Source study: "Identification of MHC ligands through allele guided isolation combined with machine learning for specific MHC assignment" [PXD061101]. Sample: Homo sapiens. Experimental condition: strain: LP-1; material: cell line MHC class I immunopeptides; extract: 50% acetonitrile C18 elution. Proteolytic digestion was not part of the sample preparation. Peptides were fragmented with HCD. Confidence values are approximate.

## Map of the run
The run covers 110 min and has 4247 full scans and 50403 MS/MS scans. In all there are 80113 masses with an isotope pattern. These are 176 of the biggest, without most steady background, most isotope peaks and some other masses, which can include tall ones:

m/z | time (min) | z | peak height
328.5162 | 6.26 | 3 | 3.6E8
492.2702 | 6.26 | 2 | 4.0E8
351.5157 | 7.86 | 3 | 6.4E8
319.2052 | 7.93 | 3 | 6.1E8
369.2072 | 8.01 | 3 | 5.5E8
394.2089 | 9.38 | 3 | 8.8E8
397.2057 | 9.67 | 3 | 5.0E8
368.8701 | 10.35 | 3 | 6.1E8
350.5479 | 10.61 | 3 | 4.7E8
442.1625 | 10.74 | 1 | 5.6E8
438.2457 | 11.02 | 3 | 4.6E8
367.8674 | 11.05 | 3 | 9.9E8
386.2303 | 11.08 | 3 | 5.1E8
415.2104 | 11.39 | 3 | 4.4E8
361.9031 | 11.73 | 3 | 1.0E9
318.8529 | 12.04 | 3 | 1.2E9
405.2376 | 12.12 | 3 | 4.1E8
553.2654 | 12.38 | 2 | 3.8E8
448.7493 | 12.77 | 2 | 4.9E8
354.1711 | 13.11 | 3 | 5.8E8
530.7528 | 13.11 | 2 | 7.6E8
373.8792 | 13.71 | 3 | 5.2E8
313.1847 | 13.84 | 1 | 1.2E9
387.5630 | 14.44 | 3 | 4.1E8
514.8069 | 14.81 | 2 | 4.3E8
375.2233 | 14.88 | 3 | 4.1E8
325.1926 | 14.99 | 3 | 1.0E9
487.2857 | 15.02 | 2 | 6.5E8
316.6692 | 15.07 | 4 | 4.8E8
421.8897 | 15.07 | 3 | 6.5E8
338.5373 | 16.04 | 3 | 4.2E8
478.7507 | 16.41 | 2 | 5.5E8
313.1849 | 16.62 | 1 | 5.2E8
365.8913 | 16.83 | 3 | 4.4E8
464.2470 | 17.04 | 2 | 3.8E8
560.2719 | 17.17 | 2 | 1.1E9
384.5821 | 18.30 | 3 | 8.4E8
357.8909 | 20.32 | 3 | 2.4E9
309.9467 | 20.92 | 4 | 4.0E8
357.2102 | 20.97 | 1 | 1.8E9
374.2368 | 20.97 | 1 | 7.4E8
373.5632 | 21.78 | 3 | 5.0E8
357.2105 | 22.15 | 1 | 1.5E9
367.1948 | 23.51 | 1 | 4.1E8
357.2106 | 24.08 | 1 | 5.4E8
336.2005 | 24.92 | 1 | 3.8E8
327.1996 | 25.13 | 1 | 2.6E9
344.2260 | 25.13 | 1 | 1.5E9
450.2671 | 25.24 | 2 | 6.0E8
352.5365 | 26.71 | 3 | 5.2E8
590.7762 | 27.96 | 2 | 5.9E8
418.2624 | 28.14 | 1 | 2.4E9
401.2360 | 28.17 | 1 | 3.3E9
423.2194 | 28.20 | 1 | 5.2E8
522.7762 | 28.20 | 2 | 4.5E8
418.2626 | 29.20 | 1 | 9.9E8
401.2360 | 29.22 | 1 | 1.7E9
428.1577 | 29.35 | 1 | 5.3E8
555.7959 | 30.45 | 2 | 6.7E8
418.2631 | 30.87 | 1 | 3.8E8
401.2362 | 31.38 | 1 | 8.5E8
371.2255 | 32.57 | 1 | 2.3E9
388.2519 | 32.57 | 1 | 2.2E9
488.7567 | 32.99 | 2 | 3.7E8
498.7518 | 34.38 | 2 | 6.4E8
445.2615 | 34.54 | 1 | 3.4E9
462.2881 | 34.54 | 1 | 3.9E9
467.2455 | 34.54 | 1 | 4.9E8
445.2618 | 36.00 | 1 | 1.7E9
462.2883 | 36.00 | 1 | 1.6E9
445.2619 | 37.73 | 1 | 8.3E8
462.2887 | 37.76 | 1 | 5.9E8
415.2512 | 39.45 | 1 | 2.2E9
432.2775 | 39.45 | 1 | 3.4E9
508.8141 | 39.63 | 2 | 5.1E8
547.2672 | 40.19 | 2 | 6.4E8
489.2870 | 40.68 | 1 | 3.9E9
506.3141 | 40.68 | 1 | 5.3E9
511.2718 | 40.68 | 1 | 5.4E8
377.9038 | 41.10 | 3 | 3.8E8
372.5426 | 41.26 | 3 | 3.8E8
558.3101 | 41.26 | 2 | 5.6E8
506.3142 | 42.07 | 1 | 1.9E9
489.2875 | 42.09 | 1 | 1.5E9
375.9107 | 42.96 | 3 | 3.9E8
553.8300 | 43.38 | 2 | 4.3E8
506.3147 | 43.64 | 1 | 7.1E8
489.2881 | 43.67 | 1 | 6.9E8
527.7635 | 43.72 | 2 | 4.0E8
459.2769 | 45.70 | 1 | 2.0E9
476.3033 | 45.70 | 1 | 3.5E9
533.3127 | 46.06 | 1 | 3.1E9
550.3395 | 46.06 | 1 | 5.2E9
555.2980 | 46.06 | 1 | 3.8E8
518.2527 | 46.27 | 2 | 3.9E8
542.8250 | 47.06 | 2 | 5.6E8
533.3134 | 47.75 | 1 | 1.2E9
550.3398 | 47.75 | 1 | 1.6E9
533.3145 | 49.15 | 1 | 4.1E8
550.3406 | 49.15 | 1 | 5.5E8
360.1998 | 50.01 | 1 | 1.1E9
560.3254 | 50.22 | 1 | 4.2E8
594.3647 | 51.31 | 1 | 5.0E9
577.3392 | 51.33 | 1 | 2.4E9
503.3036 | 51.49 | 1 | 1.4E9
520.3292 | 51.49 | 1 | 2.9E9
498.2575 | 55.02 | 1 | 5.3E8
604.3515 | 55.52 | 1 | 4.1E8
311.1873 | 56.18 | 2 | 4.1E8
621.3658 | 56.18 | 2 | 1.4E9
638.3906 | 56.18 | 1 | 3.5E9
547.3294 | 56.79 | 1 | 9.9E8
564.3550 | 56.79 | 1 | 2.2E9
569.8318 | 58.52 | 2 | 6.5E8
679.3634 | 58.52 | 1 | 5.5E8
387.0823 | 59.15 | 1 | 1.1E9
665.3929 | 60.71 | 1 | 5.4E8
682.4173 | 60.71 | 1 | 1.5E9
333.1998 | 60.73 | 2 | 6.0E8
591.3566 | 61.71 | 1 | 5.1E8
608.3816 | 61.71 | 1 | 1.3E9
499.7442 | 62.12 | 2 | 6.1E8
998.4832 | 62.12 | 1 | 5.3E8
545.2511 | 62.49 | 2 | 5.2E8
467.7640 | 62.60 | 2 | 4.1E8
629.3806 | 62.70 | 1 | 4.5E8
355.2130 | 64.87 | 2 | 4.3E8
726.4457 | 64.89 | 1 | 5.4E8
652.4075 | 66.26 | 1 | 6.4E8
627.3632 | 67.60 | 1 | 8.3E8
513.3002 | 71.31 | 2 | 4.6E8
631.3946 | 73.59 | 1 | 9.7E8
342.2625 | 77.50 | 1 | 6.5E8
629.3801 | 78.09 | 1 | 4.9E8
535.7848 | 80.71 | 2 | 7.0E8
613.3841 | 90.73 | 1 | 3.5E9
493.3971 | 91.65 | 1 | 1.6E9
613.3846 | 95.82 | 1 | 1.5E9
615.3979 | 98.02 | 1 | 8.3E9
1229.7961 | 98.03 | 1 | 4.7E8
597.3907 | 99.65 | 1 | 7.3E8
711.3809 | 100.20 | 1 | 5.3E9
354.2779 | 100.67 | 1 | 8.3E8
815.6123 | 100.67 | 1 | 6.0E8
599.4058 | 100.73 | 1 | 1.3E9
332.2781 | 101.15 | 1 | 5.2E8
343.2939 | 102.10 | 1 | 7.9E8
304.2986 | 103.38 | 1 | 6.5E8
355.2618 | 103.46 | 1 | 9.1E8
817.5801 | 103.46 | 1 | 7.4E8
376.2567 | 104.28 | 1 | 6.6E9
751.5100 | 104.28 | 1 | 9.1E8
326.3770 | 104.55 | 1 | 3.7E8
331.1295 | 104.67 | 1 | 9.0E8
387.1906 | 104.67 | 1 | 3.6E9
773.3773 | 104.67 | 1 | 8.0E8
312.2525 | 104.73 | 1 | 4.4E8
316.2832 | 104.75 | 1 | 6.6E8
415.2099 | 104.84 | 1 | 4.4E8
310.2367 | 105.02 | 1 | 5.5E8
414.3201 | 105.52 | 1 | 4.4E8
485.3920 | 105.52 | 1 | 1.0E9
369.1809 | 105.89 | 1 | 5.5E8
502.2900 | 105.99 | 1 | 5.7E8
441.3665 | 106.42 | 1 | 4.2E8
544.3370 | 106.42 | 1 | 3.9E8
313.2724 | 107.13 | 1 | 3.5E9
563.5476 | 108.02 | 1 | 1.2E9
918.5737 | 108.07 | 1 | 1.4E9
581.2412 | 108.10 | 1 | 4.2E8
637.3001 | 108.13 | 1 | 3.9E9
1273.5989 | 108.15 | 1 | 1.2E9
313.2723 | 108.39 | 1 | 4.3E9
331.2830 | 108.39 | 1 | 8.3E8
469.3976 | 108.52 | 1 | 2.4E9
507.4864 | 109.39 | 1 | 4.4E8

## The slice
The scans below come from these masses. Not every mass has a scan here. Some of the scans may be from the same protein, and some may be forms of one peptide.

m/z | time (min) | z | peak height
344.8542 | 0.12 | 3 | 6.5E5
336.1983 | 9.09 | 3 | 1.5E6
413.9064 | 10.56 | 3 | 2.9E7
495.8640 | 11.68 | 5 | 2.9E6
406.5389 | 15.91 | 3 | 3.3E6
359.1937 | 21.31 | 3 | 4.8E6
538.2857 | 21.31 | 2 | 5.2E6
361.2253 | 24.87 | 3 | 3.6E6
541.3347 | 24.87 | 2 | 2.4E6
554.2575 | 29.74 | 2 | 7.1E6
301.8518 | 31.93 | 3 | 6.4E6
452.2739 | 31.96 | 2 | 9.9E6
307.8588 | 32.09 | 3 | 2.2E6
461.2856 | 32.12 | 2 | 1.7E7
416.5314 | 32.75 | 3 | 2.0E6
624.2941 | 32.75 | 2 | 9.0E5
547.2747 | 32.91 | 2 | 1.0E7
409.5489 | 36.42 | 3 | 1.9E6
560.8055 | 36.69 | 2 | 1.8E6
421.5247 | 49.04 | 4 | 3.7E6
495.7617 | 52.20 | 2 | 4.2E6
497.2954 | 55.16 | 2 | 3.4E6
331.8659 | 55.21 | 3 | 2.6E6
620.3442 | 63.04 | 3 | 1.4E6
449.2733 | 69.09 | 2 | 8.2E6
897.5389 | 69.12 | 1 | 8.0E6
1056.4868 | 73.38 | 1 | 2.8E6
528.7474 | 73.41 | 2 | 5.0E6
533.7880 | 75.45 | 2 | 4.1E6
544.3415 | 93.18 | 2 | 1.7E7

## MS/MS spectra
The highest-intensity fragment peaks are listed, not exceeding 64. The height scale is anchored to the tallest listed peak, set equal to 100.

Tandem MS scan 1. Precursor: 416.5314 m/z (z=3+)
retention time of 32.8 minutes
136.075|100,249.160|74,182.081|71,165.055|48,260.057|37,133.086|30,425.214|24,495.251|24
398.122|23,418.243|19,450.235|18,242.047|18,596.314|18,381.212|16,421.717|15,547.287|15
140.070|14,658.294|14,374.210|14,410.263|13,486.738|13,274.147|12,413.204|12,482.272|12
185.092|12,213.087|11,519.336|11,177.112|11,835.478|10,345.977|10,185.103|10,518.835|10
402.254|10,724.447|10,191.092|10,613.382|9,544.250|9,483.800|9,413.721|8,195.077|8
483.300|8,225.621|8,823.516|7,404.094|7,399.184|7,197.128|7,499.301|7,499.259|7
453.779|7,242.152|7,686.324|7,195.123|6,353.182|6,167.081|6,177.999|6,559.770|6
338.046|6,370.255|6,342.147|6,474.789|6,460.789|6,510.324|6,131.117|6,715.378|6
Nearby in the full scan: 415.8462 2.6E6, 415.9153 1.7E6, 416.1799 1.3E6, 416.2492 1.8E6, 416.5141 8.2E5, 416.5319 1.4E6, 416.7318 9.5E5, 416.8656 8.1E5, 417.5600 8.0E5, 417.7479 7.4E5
Matched peaks: [(136.08, "imm. Y"), (182.08, "y1"), (425.21, "y3"), (495.25, "y7²⁺"), (421.72, "y6²⁺"), (658.29, "b5-H2O"), (486.74, "y7-NH3²⁺"), (413.20, "y6-NH3²⁺"), (544.25, "b4-H2O"), (686.32, "y5"), (559.77, "y8²⁺")]
Sequences that fit:
  EEFRNFSRY	99%
Source protein: Lysine-specific demethylase 4A (KDM4A, O75164)

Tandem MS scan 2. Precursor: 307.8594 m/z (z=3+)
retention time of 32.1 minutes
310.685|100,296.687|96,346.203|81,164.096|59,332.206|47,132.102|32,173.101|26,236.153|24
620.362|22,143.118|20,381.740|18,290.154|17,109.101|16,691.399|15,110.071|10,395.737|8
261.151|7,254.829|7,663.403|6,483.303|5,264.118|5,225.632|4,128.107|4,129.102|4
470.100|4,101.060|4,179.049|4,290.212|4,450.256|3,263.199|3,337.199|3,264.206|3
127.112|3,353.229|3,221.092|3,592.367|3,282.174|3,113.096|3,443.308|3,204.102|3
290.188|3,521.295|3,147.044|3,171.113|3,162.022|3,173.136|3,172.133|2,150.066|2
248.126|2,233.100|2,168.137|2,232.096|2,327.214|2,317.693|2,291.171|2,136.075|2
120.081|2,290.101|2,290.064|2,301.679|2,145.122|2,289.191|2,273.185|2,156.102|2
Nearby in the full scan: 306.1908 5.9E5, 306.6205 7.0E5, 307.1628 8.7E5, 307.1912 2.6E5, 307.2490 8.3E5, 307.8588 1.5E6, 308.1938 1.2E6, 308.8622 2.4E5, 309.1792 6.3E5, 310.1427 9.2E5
Matched peaks: [(310.69, "b6²⁺"), (346.20, "b7²⁺"), (132.10, "y1"), (620.36, "b6"), (143.12, "a2"), (691.40, "b7"), (110.07, "imm. H"), (395.74, "b8²⁺"), (663.40, "a7"), (483.30, "b5"), (450.26, "int(RVGH)"), (337.20, "b7-H2O²⁺"), (592.37, "a6"), (171.11, "b2"), (327.21, "b3"), (301.68, "b6-H2O²⁺")]
Sequences that fit:
  GIRVGHAVL	99%
Source protein: Trafficking protein particle complex subunit 4 (TRAPPC4, Q9Y296)

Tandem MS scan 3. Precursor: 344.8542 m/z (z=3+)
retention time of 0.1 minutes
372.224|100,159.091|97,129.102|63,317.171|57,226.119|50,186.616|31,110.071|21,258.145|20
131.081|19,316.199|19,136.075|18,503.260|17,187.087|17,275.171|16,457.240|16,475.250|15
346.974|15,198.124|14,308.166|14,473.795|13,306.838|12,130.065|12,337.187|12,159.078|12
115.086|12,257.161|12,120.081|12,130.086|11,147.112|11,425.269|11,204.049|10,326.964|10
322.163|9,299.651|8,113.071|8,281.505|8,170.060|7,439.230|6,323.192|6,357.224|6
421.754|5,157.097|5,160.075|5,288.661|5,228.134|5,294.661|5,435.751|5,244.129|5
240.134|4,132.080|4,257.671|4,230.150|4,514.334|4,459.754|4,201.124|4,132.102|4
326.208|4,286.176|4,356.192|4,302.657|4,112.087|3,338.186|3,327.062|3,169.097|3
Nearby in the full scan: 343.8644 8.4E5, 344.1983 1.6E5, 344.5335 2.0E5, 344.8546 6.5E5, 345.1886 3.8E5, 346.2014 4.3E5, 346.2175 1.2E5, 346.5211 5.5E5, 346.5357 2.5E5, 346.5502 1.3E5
Matched peaks: [(372.22, "y3"), (159.09, "imm. W"), (129.10, "y1-H2O"), (186.62, "y3²⁺"), (258.15, "y2-NH3"), (131.08, "a2"), (503.26, "int(KSTW)"), (275.17, "y2"), (457.24, "b5-H2O"), (475.25, "b5"), (159.08, "b2"), (257.16, "y2-H2O"), (130.09, "y1-NH3"), (147.11, "y1"), (322.16, "b6-H2O²⁺"), (356.19, "b4-H2O")]
Sequences that fit:
  GTKSTWPQK	99%
Source protein: Ribosomal RNA-processing protein 7 homolog A (RRP7A, Q9Y3A4)

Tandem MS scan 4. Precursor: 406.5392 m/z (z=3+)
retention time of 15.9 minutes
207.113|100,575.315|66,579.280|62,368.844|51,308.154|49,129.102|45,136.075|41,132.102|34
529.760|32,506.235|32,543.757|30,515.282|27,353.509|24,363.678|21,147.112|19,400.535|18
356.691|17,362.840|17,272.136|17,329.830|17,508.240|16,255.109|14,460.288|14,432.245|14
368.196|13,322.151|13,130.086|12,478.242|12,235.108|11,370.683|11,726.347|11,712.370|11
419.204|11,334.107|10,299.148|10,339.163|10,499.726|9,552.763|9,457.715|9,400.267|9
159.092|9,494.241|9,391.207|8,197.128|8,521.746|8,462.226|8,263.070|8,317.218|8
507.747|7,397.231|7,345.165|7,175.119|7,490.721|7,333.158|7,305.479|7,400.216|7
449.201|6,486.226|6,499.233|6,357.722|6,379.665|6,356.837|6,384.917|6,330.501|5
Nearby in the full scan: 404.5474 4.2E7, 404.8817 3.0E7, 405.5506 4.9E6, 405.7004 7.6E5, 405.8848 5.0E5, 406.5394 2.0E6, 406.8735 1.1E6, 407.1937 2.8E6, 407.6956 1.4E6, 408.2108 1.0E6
Matched peaks: [(575.32, "y5"), (132.10, "y1"), (506.24, "b4"), (543.76, "b9²⁺"), (400.54, "p-H2O³⁺"), (356.69, "y6²⁺"), (272.14, "b2"), (508.24, "b8²⁺"), (255.11, "b2-NH3"), (460.29, "y4"), (368.20, "y9³⁺"), (322.15, "b5²⁺"), (478.24, "a4"), (712.37, "y6"), (419.20, "b3"), (499.73, "b8-NH3²⁺"), (457.72, "b7²⁺"), (391.21, "a3"), (449.20, "b7-NH3²⁺"), (499.23, "b8-H2O²⁺"), (379.67, "b6²⁺")]
Sequences that fit:
  DRFSHDRTAL	99%
Source protein: Ubiquitin carboxyl-terminal hydrolase 42 (USP42, Q9H9J4)

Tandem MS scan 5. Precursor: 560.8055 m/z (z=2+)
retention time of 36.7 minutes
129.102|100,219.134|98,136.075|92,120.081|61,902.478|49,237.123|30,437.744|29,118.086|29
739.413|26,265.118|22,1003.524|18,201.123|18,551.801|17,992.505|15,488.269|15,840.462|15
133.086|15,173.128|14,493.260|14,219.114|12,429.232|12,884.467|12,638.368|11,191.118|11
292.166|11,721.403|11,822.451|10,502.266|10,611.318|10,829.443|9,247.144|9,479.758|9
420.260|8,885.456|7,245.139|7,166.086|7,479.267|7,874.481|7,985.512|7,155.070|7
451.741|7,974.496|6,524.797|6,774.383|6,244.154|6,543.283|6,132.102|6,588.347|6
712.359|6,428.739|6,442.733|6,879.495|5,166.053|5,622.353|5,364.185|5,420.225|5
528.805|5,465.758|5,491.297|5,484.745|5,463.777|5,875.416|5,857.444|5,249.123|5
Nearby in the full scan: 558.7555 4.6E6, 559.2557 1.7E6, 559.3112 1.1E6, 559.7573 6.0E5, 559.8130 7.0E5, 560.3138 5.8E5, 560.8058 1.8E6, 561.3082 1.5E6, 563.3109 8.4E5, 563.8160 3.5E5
Matched peaks: [(219.13, "y2"), (136.08, "imm. Y"), (120.08, "imm. F"), (902.48, "b7"), (237.12, "int(TY-CO)"), (118.09, "y1"), (739.41, "b6"), (265.12, "int(TY)"), (1003.52, "b8"), (201.12, "y2-H2O"), (551.80, "p-H2O²⁺"), (992.51, "y8"), (493.26, "b8-H2O²⁺"), (219.11, "int(AF)"), (884.47, "b7-H2O"), (638.37, "b5"), (191.12, "int(AF-CO)"), (292.17, "b2"), (721.40, "b6-H2O"), (502.27, "b8²⁺"), (829.44, "y7"), (420.26, "b3"), (885.46, "b7-NH3"), (874.48, "a7"), (985.51, "b8-H2O"), (451.74, "b7²⁺"), (974.50, "y8-H2O"), (442.73, "b7-H2O²⁺"), (364.19, "y3-H2O"), (491.30, "b4"), (249.12, "int(FT)")]
Sequences that fit:
  KYKAFTYTV	99%
Source protein: Gamma-adducin (ADD3, Q9UEY8)

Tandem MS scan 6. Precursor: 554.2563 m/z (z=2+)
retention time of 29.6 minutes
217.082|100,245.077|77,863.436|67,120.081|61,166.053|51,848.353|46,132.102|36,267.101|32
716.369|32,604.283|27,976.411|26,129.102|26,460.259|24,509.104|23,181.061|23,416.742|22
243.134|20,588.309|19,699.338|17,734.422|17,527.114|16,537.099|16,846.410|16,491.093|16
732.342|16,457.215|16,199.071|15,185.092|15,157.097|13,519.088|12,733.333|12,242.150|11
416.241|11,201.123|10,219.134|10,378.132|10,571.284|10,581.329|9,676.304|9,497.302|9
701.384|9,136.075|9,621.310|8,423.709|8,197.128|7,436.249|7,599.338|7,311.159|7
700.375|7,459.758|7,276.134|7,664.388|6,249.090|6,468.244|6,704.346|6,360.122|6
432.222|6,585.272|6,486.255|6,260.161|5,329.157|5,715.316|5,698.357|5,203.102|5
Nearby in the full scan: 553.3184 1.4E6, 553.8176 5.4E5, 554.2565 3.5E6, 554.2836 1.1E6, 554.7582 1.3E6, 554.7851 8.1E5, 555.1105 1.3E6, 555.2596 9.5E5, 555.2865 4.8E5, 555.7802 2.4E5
Matched peaks: [(217.08, "a2"), (245.08, "b2"), (863.44, "y7"), (120.08, "imm. F"), (848.35, "b7"), (132.10, "y1"), (716.37, "y6"), (976.41, "b8"), (243.13, "y2-NH3"), (588.31, "y5"), (699.34, "y6-NH3"), (846.41, "y7-NH3"), (457.22, "int(QRGD)"), (242.15, "y2-H2O"), (571.28, "y5-NH3"), (676.30, "b5"), (423.71, "y7-NH3²⁺"), (276.13, "int(FQ)"), (432.22, "y7²⁺"), (260.16, "y2"), (329.16, "int(RGD)"), (715.32, "b6-H2O"), (698.36, "y6-H2O")]
Sequences that fit:
  DEFQRGDQL	99%
Source protein: Zinc finger SWIM domain-containing protein 8 (ZSWIM8, A7E2V4)

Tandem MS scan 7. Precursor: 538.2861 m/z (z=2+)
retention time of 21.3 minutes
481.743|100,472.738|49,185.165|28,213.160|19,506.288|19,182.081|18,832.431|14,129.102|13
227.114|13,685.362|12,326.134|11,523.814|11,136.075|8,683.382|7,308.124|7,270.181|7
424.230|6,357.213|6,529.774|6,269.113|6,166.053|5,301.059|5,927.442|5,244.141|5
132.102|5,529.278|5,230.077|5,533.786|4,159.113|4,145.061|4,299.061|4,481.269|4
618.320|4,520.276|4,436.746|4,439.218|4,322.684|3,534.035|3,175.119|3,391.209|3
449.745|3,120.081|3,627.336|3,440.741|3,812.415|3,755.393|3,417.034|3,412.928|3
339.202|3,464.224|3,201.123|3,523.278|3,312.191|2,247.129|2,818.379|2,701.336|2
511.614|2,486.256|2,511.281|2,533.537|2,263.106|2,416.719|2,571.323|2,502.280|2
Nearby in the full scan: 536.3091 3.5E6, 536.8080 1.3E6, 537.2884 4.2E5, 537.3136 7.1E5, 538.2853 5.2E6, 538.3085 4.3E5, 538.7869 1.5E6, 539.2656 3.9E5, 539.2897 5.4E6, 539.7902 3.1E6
Matched peaks: [(472.74, "b8²⁺"), (832.43, "y7"), (227.11, "b2-NH3"), (685.36, "y6"), (529.77, "p-NH3²⁺"), (927.44, "b8-NH3"), (244.14, "b2"), (132.10, "y1"), (529.28, "p-H2O²⁺"), (322.68, "b5²⁺"), (391.21, "b3"), (120.08, "imm. F"), (627.34, "b5-NH3"), (812.42, "b7-NH3"), (755.39, "b6-NH3"), (464.22, "b8-NH3²⁺"), (247.13, "y2"), (486.26, "y8-NH3²⁺"), (416.72, "y7²⁺")]
Sequences that fit:
  SRFPRQGDL	99%
Source protein: Zinc finger protein 234 (ZNF234, Q14588)

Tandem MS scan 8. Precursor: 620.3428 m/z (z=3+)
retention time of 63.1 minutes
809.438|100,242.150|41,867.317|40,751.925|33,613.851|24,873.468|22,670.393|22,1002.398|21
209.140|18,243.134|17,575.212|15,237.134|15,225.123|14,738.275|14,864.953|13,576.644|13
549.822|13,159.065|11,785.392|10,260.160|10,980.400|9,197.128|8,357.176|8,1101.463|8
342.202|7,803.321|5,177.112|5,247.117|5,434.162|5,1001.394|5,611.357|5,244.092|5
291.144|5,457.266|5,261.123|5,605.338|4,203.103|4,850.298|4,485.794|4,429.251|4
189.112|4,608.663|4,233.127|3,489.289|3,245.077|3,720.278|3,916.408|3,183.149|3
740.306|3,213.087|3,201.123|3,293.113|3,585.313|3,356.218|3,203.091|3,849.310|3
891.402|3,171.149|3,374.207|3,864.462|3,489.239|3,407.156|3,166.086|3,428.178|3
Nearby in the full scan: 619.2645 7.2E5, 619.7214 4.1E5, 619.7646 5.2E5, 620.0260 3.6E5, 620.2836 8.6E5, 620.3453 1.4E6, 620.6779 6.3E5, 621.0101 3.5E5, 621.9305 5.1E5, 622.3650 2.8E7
Matched peaks: [(809.44, "y14²⁺"), (242.15, "b2"), (751.93, "y13²⁺"), (613.85, "y11²⁺"), (873.47, "y15²⁺"), (670.39, "y12²⁺"), (225.12, "b2-NH3"), (864.95, "y15-NH3²⁺"), (549.82, "y10²⁺"), (197.13, "int(VP)"), (357.18, "b3"), (611.36, "y5-NH3"), (244.09, "int(QD)"), (605.34, "y11-NH3²⁺"), (485.79, "y9²⁺"), (429.25, "y8²⁺"), (201.12, "int(TV)"), (864.46, "y15-H2O²⁺"), (407.16, "int(QDY)")]
Sequences that fit:
  IQDYLQQLTGARTVPR	99%
Source protein: Glutaredoxin-1 (GLRX, P35754)

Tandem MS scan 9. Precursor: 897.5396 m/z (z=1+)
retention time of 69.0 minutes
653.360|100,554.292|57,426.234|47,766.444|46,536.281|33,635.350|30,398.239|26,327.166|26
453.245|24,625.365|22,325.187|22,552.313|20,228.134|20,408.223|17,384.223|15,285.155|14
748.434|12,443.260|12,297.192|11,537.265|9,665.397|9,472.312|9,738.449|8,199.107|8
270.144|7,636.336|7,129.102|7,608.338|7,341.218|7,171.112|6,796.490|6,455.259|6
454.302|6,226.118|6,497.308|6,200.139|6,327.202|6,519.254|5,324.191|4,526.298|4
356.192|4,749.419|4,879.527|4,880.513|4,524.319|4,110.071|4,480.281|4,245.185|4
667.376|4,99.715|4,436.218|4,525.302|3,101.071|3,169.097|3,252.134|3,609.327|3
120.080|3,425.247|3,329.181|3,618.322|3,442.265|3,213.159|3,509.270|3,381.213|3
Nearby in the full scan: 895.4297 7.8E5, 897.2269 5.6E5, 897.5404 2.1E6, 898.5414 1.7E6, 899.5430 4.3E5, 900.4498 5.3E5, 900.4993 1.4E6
Matched peaks: [(653.36, "b7"), (554.29, "b6"), (426.23, "b5"), (766.44, "b8"), (536.28, "b6-H2O"), (635.35, "b7-H2O"), (398.24, "a5"), (327.17, "b4"), (453.25, "int(PAGVQ)"), (625.37, "a7"), (325.19, "int(PAGV)"), (552.31, "int(PAGVQV)"), (228.13, "int(VQ)"), (408.22, "b5-H2O"), (384.22, "int(GVQV)"), (285.16, "int(GVQ)"), (748.43, "b8-H2O"), (537.27, "b6-NH3"), (472.31, "y4"), (738.45, "a8"), (199.11, "b2"), (270.14, "b3"), (636.34, "b7-NH3"), (341.22, "int(QVI)"), (171.11, "a2"), (796.49, "y8"), (454.30, "y4-H2O"), (226.12, "int(PAG)"), (200.14, "int(VQ-CO)"), (327.20, "int(VQV)"), (526.30, "a6"), (356.19, "int(AGVQ)"), (749.42, "b8-NH3"), (879.53, "p-H2O"), (880.51, "p-NH3"), (245.19, "y2"), (101.07, "imm. Q"), (169.10, "int(PA)"), (213.16, "int(VI)")]
Sequences that fit:
  TPAGVQVIL	99%
Source protein: Large ribosomal subunit protein bL34m (MRPL34, Q9BQ48)

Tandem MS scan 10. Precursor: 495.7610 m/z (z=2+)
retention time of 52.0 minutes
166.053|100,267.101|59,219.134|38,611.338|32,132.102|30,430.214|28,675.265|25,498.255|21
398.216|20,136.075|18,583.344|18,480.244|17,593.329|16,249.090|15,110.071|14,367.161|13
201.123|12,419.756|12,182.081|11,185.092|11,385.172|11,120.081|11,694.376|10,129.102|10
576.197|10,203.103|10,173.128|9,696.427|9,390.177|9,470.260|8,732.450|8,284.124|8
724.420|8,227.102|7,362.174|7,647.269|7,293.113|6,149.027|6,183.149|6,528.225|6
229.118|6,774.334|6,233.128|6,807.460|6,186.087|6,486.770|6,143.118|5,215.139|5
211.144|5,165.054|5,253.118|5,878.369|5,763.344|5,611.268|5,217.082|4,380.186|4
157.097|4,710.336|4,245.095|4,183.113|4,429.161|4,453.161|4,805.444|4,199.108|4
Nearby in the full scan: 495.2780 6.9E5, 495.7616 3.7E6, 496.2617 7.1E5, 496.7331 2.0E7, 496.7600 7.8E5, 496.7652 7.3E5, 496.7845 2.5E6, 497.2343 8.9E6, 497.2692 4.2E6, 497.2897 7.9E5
Matched peaks: [(166.05, "y1"), (267.10, "y2"), (611.34, "b6"), (498.26, "b5"), (583.34, "a6"), (480.24, "b5-H2O"), (593.33, "b6-H2O"), (249.09, "y2-H2O"), (385.17, "int(PEGT)"), (203.10, "y2-CH4SO"), (696.43, "a7"), (470.26, "a5"), (284.12, "int(PEG)"), (724.42, "b7"), (362.17, "y3-H2O"), (183.15, "a2"), (807.46, "b8-H2O"), (211.14, "b2"), (380.19, "y3")]
Sequences that fit:
  IPEGTILTM[Oxidation]	99%
Source protein: N-acetylneuraminate-9-phosphate synthase (NANS, Q9NR45)

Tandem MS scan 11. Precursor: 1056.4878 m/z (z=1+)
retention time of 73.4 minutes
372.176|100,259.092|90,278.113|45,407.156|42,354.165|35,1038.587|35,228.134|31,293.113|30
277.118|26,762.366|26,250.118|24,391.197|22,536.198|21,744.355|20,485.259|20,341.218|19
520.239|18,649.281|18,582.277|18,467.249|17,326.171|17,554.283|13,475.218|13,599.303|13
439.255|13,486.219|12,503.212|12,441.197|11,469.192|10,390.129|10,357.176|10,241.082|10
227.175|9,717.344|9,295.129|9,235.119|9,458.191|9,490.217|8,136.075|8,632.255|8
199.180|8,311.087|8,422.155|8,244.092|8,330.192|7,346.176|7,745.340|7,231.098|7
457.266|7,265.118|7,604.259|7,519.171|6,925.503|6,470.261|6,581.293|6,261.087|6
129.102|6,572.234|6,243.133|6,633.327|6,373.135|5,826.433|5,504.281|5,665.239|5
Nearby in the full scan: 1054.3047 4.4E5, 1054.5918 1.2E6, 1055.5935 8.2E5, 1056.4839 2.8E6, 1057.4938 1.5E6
Matched peaks: [(372.18, "b3"), (259.09, "b2"), (407.16, "int(NYE)"), (277.12, "y2-H2O"), (762.37, "b6"), (391.20, "int(INY)"), (744.36, "b6-H2O"), (485.26, "b4"), (341.22, "int(IIN)"), (520.24, "int(INYE)"), (582.28, "b5-NH3"), (467.25, "b4-H2O"), (599.30, "b5"), (295.13, "y2"), (458.19, "y3"), (136.08, "imm. Y"), (745.34, "b6-NH3"), (231.10, "a2"), (457.27, "a4"), (470.26, "int(EIIN)"), (581.29, "b5-H2O"), (572.23, "y4"), (504.28, "int(IINY)")]
Sequences that fit:
  EEIINYEF	99%
Source protein: Signal peptide peptidase (HM13, Q8TCT9)

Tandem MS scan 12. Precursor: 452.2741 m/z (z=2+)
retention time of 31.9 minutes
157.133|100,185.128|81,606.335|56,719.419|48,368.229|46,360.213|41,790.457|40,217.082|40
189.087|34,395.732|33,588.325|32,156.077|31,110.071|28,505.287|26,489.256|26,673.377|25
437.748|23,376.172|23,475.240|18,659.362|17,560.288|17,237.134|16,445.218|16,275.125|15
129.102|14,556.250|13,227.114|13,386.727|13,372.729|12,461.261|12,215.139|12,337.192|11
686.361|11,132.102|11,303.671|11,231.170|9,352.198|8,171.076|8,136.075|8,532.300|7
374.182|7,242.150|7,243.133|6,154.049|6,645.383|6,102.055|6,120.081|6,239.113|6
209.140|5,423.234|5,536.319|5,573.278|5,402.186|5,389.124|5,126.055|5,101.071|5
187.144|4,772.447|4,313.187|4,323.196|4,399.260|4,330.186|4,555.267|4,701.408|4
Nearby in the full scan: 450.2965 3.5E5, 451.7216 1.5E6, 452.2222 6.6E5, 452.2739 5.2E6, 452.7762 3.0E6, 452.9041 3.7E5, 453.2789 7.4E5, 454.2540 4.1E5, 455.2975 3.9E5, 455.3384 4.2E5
Matched peaks: [(157.13, "a2"), (185.13, "b2"), (606.34, "y5"), (719.42, "y6"), (368.23, "y3"), (360.21, "y6²⁺"), (790.46, "y7"), (395.73, "y7²⁺"), (588.33, "y5-H2O"), (110.07, "imm. H"), (505.29, "y4"), (489.26, "int(ITHH)"), (673.38, "b6"), (376.17, "int(THH)"), (475.24, "int(THHV)"), (237.13, "int(HV)"), (275.13, "int(HH)"), (386.73, "b7²⁺"), (215.14, "int(IT)"), (337.19, "b6²⁺"), (132.10, "y1"), (303.67, "y5²⁺"), (231.17, "y2"), (352.20, "int(ITH)"), (645.38, "a6"), (239.11, "int(TH)"), (209.14, "int(HV-CO)"), (423.23, "int(AITH)"), (536.32, "b5"), (187.14, "int(IT-CO)"), (772.45, "b7"), (399.26, "b4"), (701.41, "y6-H2O")]
Sequences that fit:
  LAITHHVL	99%
Source protein: UPF0696 protein C11orf68 (C11orf68, Q9H3H3)

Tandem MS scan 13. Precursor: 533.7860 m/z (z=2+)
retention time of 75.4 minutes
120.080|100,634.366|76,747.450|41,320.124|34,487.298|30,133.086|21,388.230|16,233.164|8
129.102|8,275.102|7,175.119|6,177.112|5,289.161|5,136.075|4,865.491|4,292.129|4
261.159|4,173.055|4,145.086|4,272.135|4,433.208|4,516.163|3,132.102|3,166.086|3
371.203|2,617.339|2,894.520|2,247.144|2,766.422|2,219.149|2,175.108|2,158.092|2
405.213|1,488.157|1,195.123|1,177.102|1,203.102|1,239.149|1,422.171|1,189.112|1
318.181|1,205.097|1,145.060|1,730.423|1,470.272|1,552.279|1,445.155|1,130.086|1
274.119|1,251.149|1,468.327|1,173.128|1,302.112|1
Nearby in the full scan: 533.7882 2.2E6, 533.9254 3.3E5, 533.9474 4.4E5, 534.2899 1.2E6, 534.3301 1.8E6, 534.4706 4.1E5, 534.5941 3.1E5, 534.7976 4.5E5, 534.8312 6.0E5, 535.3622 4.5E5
Matched peaks: [(120.08, "imm. F"), (634.37, "y5"), (747.45, "y6"), (320.12, "b3"), (487.30, "y4"), (388.23, "y3"), (233.16, "int(FL-CO)"), (175.12, "y1"), (289.16, "y2"), (292.13, "a3"), (261.16, "int(FL)"), (173.06, "b2"), (272.14, "y2-NH3"), (433.21, "b4"), (371.20, "y3-NH3"), (617.34, "y5-NH3"), (894.52, "y7"), (247.14, "int(FV)"), (219.15, "int(FV-CO)"), (158.09, "y1-NH3"), (405.21, "a4"), (177.10, "int(GF-CO)"), (318.18, "int(GFL)"), (205.10, "int(GF)"), (145.06, "a2"), (730.42, "y6-NH3"), (470.27, "y4-NH3"), (302.11, "b3-H2O")]
Sequences that fit:
  DGFLFVVNR	99%
Source protein: Nuclear receptor coactivator 3 (NCOA3, Q9Y6Q9)

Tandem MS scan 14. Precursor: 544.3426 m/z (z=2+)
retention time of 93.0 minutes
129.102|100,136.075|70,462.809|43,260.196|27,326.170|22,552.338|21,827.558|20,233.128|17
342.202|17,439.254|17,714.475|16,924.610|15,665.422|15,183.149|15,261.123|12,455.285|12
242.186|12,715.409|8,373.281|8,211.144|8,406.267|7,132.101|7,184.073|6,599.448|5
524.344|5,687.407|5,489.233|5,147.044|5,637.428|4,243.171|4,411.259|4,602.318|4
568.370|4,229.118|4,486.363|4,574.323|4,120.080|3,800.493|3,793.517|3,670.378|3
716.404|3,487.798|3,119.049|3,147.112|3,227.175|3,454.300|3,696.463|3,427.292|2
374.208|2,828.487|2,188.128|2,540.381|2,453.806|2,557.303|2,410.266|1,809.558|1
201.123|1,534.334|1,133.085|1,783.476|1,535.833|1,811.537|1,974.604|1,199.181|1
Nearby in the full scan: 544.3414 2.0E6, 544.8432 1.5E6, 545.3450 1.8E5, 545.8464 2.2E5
Matched peaks: [(136.08, "imm. Y"), (462.81, "y8²⁺"), (260.20, "y2"), (326.17, "int(PLD)"), (552.34, "int(PLDLL)"), (827.56, "y7"), (233.13, "a2"), (342.20, "int(LDL)"), (439.25, "int(PLDL)"), (714.48, "y6"), (924.61, "y8"), (665.42, "int(PLDLLL)"), (183.15, "int(PL-CO)"), (261.12, "b2"), (455.29, "int(LDLL)"), (242.19, "y2-H2O"), (373.28, "y3"), (211.14, "int(PL)"), (132.10, "y1"), (599.45, "y5"), (489.23, "b4"), (243.17, "y2-NH3"), (602.32, "b5"), (229.12, "int(LD)"), (486.36, "y4"), (574.32, "a5"), (800.49, "a7"), (227.18, "int(LL)"), (454.30, "y8-NH3²⁺"), (696.46, "y6-H2O"), (374.21, "b3"), (828.49, "b7"), (453.81, "y8-H2O²⁺"), (201.12, "int(LD-CO)"), (535.83, "p-NH3²⁺"), (199.18, "int(LL-CO)")]
Sequences that fit:
  YPLDLLLKL	99%
Source protein: Trafficking protein particle complex subunit 4 (TRAPPC4, Q9Y296)

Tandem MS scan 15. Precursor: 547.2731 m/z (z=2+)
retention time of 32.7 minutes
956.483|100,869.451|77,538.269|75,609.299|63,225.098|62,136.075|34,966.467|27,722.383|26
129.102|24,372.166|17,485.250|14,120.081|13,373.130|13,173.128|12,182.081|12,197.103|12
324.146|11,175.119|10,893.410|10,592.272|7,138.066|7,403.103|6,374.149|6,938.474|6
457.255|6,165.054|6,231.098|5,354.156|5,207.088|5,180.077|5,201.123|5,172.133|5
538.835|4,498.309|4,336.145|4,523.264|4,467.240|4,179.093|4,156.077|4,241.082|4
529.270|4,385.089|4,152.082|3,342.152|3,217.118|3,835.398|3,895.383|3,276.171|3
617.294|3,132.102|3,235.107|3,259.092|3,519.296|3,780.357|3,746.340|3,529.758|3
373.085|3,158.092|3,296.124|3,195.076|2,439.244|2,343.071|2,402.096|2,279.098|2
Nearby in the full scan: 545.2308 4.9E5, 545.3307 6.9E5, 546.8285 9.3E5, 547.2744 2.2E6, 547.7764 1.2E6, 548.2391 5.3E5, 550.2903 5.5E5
Matched peaks: [(956.48, "y8"), (869.45, "y7"), (538.27, "p-H2O²⁺"), (609.30, "y5"), (225.10, "b2"), (136.08, "imm. Y"), (722.38, "y6"), (372.17, "b3"), (485.25, "b4"), (120.08, "imm. F"), (197.10, "a2"), (175.12, "y1"), (592.27, "y5-NH3"), (938.47, "y8-H2O"), (457.26, "a4"), (354.16, "b3-H2O"), (207.09, "b2-H2O"), (467.24, "b4-H2O"), (235.11, "int(SF)"), (158.09, "y1-NH3")]
Sequences that fit:
  HSFLPSSYR	99%
Source protein: Hepatocyte growth factor (HGF, P14210)

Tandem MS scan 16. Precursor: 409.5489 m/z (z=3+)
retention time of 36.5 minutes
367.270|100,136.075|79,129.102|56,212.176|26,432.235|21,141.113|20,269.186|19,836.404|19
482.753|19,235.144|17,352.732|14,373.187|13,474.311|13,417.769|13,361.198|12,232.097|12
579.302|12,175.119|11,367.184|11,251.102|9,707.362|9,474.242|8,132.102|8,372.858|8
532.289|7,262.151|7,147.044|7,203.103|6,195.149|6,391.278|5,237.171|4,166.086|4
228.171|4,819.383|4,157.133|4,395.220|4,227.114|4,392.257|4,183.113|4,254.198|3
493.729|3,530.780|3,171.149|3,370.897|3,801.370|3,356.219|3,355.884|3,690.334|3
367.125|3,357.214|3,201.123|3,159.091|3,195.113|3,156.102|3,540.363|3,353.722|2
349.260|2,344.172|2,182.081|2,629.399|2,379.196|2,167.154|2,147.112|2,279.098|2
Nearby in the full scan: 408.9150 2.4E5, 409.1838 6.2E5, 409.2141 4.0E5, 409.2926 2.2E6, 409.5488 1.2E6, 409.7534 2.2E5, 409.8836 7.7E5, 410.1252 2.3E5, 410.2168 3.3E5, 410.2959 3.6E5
Matched peaks: [(136.08, "imm. Y"), (432.24, "y3"), (836.40, "y6"), (482.75, "y7²⁺"), (235.14, "a2"), (361.20, "y2"), (579.30, "y4"), (175.12, "y1"), (707.36, "y5"), (474.24, "y7-NH3²⁺"), (532.29, "y8²⁺"), (819.38, "y6-NH3"), (690.33, "y5-NH3"), (357.21, "int(VKE)"), (159.09, "imm. W"), (344.17, "y2-NH3")]
Sequences that fit:
  YVKEQFAWR	99%
Source protein: Small ribosomal subunit protein eS10 (RPS10, P46783)

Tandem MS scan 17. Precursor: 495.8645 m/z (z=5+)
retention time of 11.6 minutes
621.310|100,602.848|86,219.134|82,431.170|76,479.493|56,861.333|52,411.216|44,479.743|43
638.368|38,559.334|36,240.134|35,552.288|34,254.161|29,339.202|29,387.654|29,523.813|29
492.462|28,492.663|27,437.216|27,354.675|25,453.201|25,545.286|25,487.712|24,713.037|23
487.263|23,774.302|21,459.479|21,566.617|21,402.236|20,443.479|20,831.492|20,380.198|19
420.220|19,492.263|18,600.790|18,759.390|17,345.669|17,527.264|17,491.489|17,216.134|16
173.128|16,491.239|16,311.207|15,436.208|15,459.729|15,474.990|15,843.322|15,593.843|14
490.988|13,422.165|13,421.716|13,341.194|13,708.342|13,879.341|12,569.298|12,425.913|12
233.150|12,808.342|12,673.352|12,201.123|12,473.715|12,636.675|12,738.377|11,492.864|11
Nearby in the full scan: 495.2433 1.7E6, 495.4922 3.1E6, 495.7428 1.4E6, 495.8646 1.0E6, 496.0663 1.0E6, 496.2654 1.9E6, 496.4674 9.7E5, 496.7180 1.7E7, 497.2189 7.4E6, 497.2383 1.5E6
Matched peaks: [(602.85, "y11²⁺"), (638.37, "y12²⁺"), (559.33, "y10²⁺"), (240.13, "b3"), (339.20, "b4"), (523.81, "y9²⁺"), (492.46, "p-NH3⁵⁺"), (492.66, "p-NH3⁵⁺ M+1"), (713.04, "y20³⁺"), (402.24, "y11³⁺"), (831.49, "y7"), (492.26, "p-H2O⁵⁺"), (600.79, "b12²⁺"), (527.26, "b11-H2O²⁺"), (311.21, "a4"), (593.84, "y11-H2O²⁺"), (569.30, "b6"), (425.91, "y12³⁺"), (492.86, "p-NH3⁵⁺ M+2")]
Sequences that fit:
  PAAVTESKEGTEASASKGLEKKEK	90%
Source protein: Signal peptide peptidase (HM13, Q8TCT9)

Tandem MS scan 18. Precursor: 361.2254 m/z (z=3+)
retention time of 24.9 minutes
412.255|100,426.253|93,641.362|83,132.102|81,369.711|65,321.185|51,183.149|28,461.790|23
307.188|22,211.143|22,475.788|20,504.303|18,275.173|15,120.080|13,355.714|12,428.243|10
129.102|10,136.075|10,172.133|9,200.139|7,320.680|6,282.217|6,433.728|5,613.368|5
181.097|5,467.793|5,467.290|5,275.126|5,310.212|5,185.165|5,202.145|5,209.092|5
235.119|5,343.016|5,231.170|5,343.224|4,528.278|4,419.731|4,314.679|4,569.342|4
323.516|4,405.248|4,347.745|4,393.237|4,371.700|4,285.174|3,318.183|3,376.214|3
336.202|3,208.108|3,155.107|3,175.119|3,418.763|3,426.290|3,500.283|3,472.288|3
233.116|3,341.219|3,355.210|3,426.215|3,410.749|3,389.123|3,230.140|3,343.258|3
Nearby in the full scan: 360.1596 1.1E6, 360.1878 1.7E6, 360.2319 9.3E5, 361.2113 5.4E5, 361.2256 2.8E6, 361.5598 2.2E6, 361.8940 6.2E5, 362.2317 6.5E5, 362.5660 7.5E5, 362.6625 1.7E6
Matched peaks: [(426.25, "b7²⁺"), (641.36, "b5"), (132.10, "y1"), (369.71, "b6²⁺"), (321.19, "b5²⁺"), (183.15, "a2"), (211.14, "b2"), (475.79, "b8²⁺"), (504.30, "b4"), (613.37, "a5"), (275.13, "int(HH)"), (310.21, "int(PLV)"), (235.12, "int(HP)"), (231.17, "y2"), (528.28, "int(PRHH)"), (175.12, "b3-H2O²⁺")]
Sequences that fit:
  LPRHHPLVL	90%
  RPIHHPLVL	10%
Source protein: Lysine-specific demethylase 4A (KDM4A, O75164)

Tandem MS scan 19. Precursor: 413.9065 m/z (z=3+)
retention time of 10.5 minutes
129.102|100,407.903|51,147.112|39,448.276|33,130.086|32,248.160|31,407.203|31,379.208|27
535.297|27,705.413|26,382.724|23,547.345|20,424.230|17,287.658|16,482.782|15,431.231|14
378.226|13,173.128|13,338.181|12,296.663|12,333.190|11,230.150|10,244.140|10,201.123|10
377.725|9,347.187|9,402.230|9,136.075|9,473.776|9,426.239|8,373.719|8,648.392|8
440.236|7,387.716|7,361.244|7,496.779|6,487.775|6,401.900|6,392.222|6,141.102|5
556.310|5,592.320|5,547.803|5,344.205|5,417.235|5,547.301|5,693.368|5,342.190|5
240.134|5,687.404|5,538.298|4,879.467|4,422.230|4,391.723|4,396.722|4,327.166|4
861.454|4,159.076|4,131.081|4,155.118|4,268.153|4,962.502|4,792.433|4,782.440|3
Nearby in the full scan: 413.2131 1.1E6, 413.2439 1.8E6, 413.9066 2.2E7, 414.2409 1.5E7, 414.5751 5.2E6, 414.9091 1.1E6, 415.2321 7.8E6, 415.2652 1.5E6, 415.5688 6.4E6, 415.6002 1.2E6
Matched peaks: [(129.10, "y1-H2O"), (407.90, "p-H2O³⁺"), (147.11, "y1"), (448.28, "y4"), (130.09, "y1-NH3"), (248.16, "y2"), (407.20, "b3"), (379.21, "a3"), (535.30, "b4"), (705.41, "y7"), (547.35, "y5"), (287.66, "b5-H2O²⁺"), (431.23, "b8-H2O²⁺"), (173.13, "int(TV-CO)"), (338.18, "b6-H2O²⁺"), (296.66, "b5²⁺"), (230.15, "y2-H2O"), (244.14, "b2"), (201.12, "int(TV)"), (347.19, "b6²⁺"), (136.08, "imm. Y"), (648.39, "y6"), (440.24, "b8²⁺"), (387.72, "b7-H2O²⁺"), (361.24, "y3"), (496.78, "b9²⁺"), (487.78, "b9-H2O²⁺"), (592.32, "b5"), (547.80, "b10²⁺ M+1"), (344.21, "y7-H2O²⁺"), (547.30, "b10²⁺"), (693.37, "b6"), (687.40, "y7-H2O"), (538.30, "b10-H2O²⁺"), (879.47, "b8"), (396.72, "b7²⁺"), (861.45, "b8-H2O"), (159.08, "int(GT)"), (131.08, "int(GT-CO)"), (268.15, "b4²⁺"), (792.43, "b7")]
Sequences that fit:
  RSYKGTVSITK	99%
Source protein: Hepatocyte growth factor (HGF, P14210)

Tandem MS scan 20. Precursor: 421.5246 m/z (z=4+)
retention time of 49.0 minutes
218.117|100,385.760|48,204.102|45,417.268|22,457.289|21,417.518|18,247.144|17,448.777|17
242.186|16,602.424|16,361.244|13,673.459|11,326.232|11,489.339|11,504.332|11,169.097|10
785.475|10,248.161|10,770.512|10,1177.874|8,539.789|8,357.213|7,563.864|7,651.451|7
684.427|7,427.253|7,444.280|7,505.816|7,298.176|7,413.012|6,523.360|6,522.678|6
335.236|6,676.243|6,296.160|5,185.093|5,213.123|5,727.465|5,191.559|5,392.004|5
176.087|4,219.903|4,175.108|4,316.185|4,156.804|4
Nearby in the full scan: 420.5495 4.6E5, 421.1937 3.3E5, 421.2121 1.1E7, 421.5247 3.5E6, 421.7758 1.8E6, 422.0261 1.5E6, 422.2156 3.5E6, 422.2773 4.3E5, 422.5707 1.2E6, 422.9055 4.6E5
Matched peaks: [(385.76, "y7²⁺"), (417.27, "p-NH3⁴⁺"), (457.29, "b8²⁺"), (417.52, "p-NH3⁴⁺ M+1"), (448.78, "b8-NH3²⁺"), (602.42, "y5"), (361.24, "y3"), (673.46, "y6"), (489.34, "y4"), (248.16, "y2"), (770.51, "y7"), (357.21, "int(KID)"), (563.86, "y10²⁺"), (651.45, "int(PALKIK)"), (427.25, "b4-NH3"), (444.28, "b4"), (505.82, "b9²⁺"), (298.18, "int(TTL-H2O)"), (523.36, "int(PALKI)"), (213.12, "b2-NH3"), (727.47, "y13²⁺"), (316.19, "int(TTL)")]
Sequences that fit:
  KTTLIKIDPALKIKT	99%
Source protein: Hepatocyte growth factor (HGF, P14210)

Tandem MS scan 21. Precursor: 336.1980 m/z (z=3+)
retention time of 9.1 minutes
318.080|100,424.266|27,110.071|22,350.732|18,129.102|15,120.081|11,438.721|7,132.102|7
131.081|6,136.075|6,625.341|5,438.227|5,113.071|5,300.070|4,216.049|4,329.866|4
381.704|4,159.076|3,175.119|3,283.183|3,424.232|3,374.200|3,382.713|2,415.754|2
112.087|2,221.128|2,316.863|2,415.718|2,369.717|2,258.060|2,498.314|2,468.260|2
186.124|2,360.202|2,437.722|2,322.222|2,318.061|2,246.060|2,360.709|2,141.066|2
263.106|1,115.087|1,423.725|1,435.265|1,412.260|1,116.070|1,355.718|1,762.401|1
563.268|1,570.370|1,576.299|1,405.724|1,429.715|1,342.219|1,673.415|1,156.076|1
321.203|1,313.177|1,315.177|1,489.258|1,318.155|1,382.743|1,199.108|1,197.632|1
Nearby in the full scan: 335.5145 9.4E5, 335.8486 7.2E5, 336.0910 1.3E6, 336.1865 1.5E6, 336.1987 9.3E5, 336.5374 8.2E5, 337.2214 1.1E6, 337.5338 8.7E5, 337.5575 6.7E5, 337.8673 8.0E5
Matched peaks: [(110.07, "imm. H"), (132.10, "y1"), (381.70, "b7²⁺"), (112.09, "imm. R-NH3"), (435.27, "y8²⁺"), (762.40, "b7"), (563.27, "b5")]
Sequences that fit:
  HPRGDAKIL	90%
Source protein: Mannose-6-phosphate isomerase (MPI, P34949)

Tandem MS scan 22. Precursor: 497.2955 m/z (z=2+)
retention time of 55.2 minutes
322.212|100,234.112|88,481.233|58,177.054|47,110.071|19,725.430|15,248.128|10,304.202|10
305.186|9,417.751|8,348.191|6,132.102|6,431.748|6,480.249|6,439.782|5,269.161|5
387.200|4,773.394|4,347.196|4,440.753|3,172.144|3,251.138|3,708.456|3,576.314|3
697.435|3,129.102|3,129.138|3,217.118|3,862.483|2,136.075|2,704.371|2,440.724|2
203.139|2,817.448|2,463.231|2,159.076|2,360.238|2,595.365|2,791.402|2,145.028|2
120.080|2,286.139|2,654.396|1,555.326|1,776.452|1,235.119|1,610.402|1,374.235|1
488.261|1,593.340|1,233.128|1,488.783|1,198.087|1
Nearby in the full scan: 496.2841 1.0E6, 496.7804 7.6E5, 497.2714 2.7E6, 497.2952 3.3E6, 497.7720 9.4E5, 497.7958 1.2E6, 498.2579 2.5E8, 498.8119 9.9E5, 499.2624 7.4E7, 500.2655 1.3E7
Matched peaks: [(110.07, "imm. H"), (725.43, "b7"), (132.10, "y1"), (431.75, "b8²⁺"), (439.78, "y8²⁺"), (269.16, "y2"), (708.46, "y6"), (697.44, "a7"), (862.48, "b8"), (595.37, "y5"), (286.14, "b3"), (654.40, "b6"), (555.33, "b5"), (488.78, "p-NH3²⁺")]
Sequences that fit:
  DGLLRVAHL	90%
Source protein: Hepatocyte growth factor (HGF, P14210)

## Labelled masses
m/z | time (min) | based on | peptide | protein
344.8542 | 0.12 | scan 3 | GTKSTWPQK | RRP7A
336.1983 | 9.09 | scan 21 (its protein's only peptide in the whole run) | HPRGDAKIL | MPI (rests on one peptide)
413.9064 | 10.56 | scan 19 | RSYKGTVSITK | HGF
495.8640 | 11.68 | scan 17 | PAAVTESKEGTEASASKGLEKKEK | HM13
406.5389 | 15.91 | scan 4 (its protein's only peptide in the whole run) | DRFSHDRTAL | USP42 (rests on one peptide)
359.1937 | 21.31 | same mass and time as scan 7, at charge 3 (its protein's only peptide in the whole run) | SRFPRQGDL | ZNF234 (rests on one peptide)
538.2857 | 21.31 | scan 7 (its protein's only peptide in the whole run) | SRFPRQGDL | ZNF234 (rests on one peptide)
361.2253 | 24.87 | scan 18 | LPRHHPLVL | KDM4A
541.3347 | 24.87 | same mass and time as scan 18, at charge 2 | LPRHHPLVL | KDM4A
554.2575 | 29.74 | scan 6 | DEFQRGDQL | ZSWIM8
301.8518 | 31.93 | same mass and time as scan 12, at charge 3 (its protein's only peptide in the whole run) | LAITHHVL | C11orf68 (rests on one peptide)
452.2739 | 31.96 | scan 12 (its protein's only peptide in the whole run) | LAITHHVL | C11orf68 (rests on one peptide)
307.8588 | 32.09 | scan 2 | GIRVGHAVL | TRAPPC4
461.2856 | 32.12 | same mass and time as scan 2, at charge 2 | GIRVGHAVL | TRAPPC4
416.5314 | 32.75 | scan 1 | EEFRNFSRY | KDM4A
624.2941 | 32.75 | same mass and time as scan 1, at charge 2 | EEFRNFSRY | KDM4A
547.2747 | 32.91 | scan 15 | HSFLPSSYR | HGF
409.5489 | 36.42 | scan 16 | YVKEQFAWR | RPS10
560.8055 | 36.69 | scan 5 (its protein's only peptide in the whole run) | KYKAFTYTV | ADD3 (rests on one peptide)
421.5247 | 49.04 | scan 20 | KTTLIKIDPALKIKT | HGF
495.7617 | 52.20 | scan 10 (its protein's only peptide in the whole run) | IPEGTILTM[Oxidation] | NANS (rests on one peptide)
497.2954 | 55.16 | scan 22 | DGLLRVAHL | HGF
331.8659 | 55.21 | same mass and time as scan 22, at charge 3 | DGLLRVAHL | HGF
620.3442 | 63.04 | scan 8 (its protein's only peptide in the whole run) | IQDYLQQLTGARTVPR | GLRX (rests on one peptide)
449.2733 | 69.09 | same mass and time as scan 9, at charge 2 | TPAGVQVIL | MRPL34
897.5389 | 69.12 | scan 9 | TPAGVQVIL | MRPL34
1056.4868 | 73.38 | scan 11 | EEIINYEF | HM13
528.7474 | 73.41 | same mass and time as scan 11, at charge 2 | EEIINYEF | HM13
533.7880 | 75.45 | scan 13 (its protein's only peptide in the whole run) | DGFLFVVNR | NCOA3 (rests on one peptide)
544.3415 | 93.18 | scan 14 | YPLDLLLKL | TRAPPC4

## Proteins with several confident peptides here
- Scans 1 and 18: 2 peptides of Lysine-specific demethylase 4A (KDM4A, O75164). These scans cover residues 22-30 and 603-611 of its 1064 residues.
- Scans 2 and 14: 2 peptides of Trafficking protein particle complex subunit 4 (TRAPPC4, Q9Y296). These scans cover residues 34-42 and 56-64 of its 219 residues.
- Scans 11 and 17: 2 peptides of Signal peptide peptidase (HM13, Q8TCT9). These scans cover residues 151-158 and 354-377 of its 377 residues.
- Scans 15, 19, 20 and 22: 4 peptides of Hepatocyte growth factor (HGF, P14210). These scans cover residues 47-61, 134-144, 160-168 and 626-634 of its 728 residues.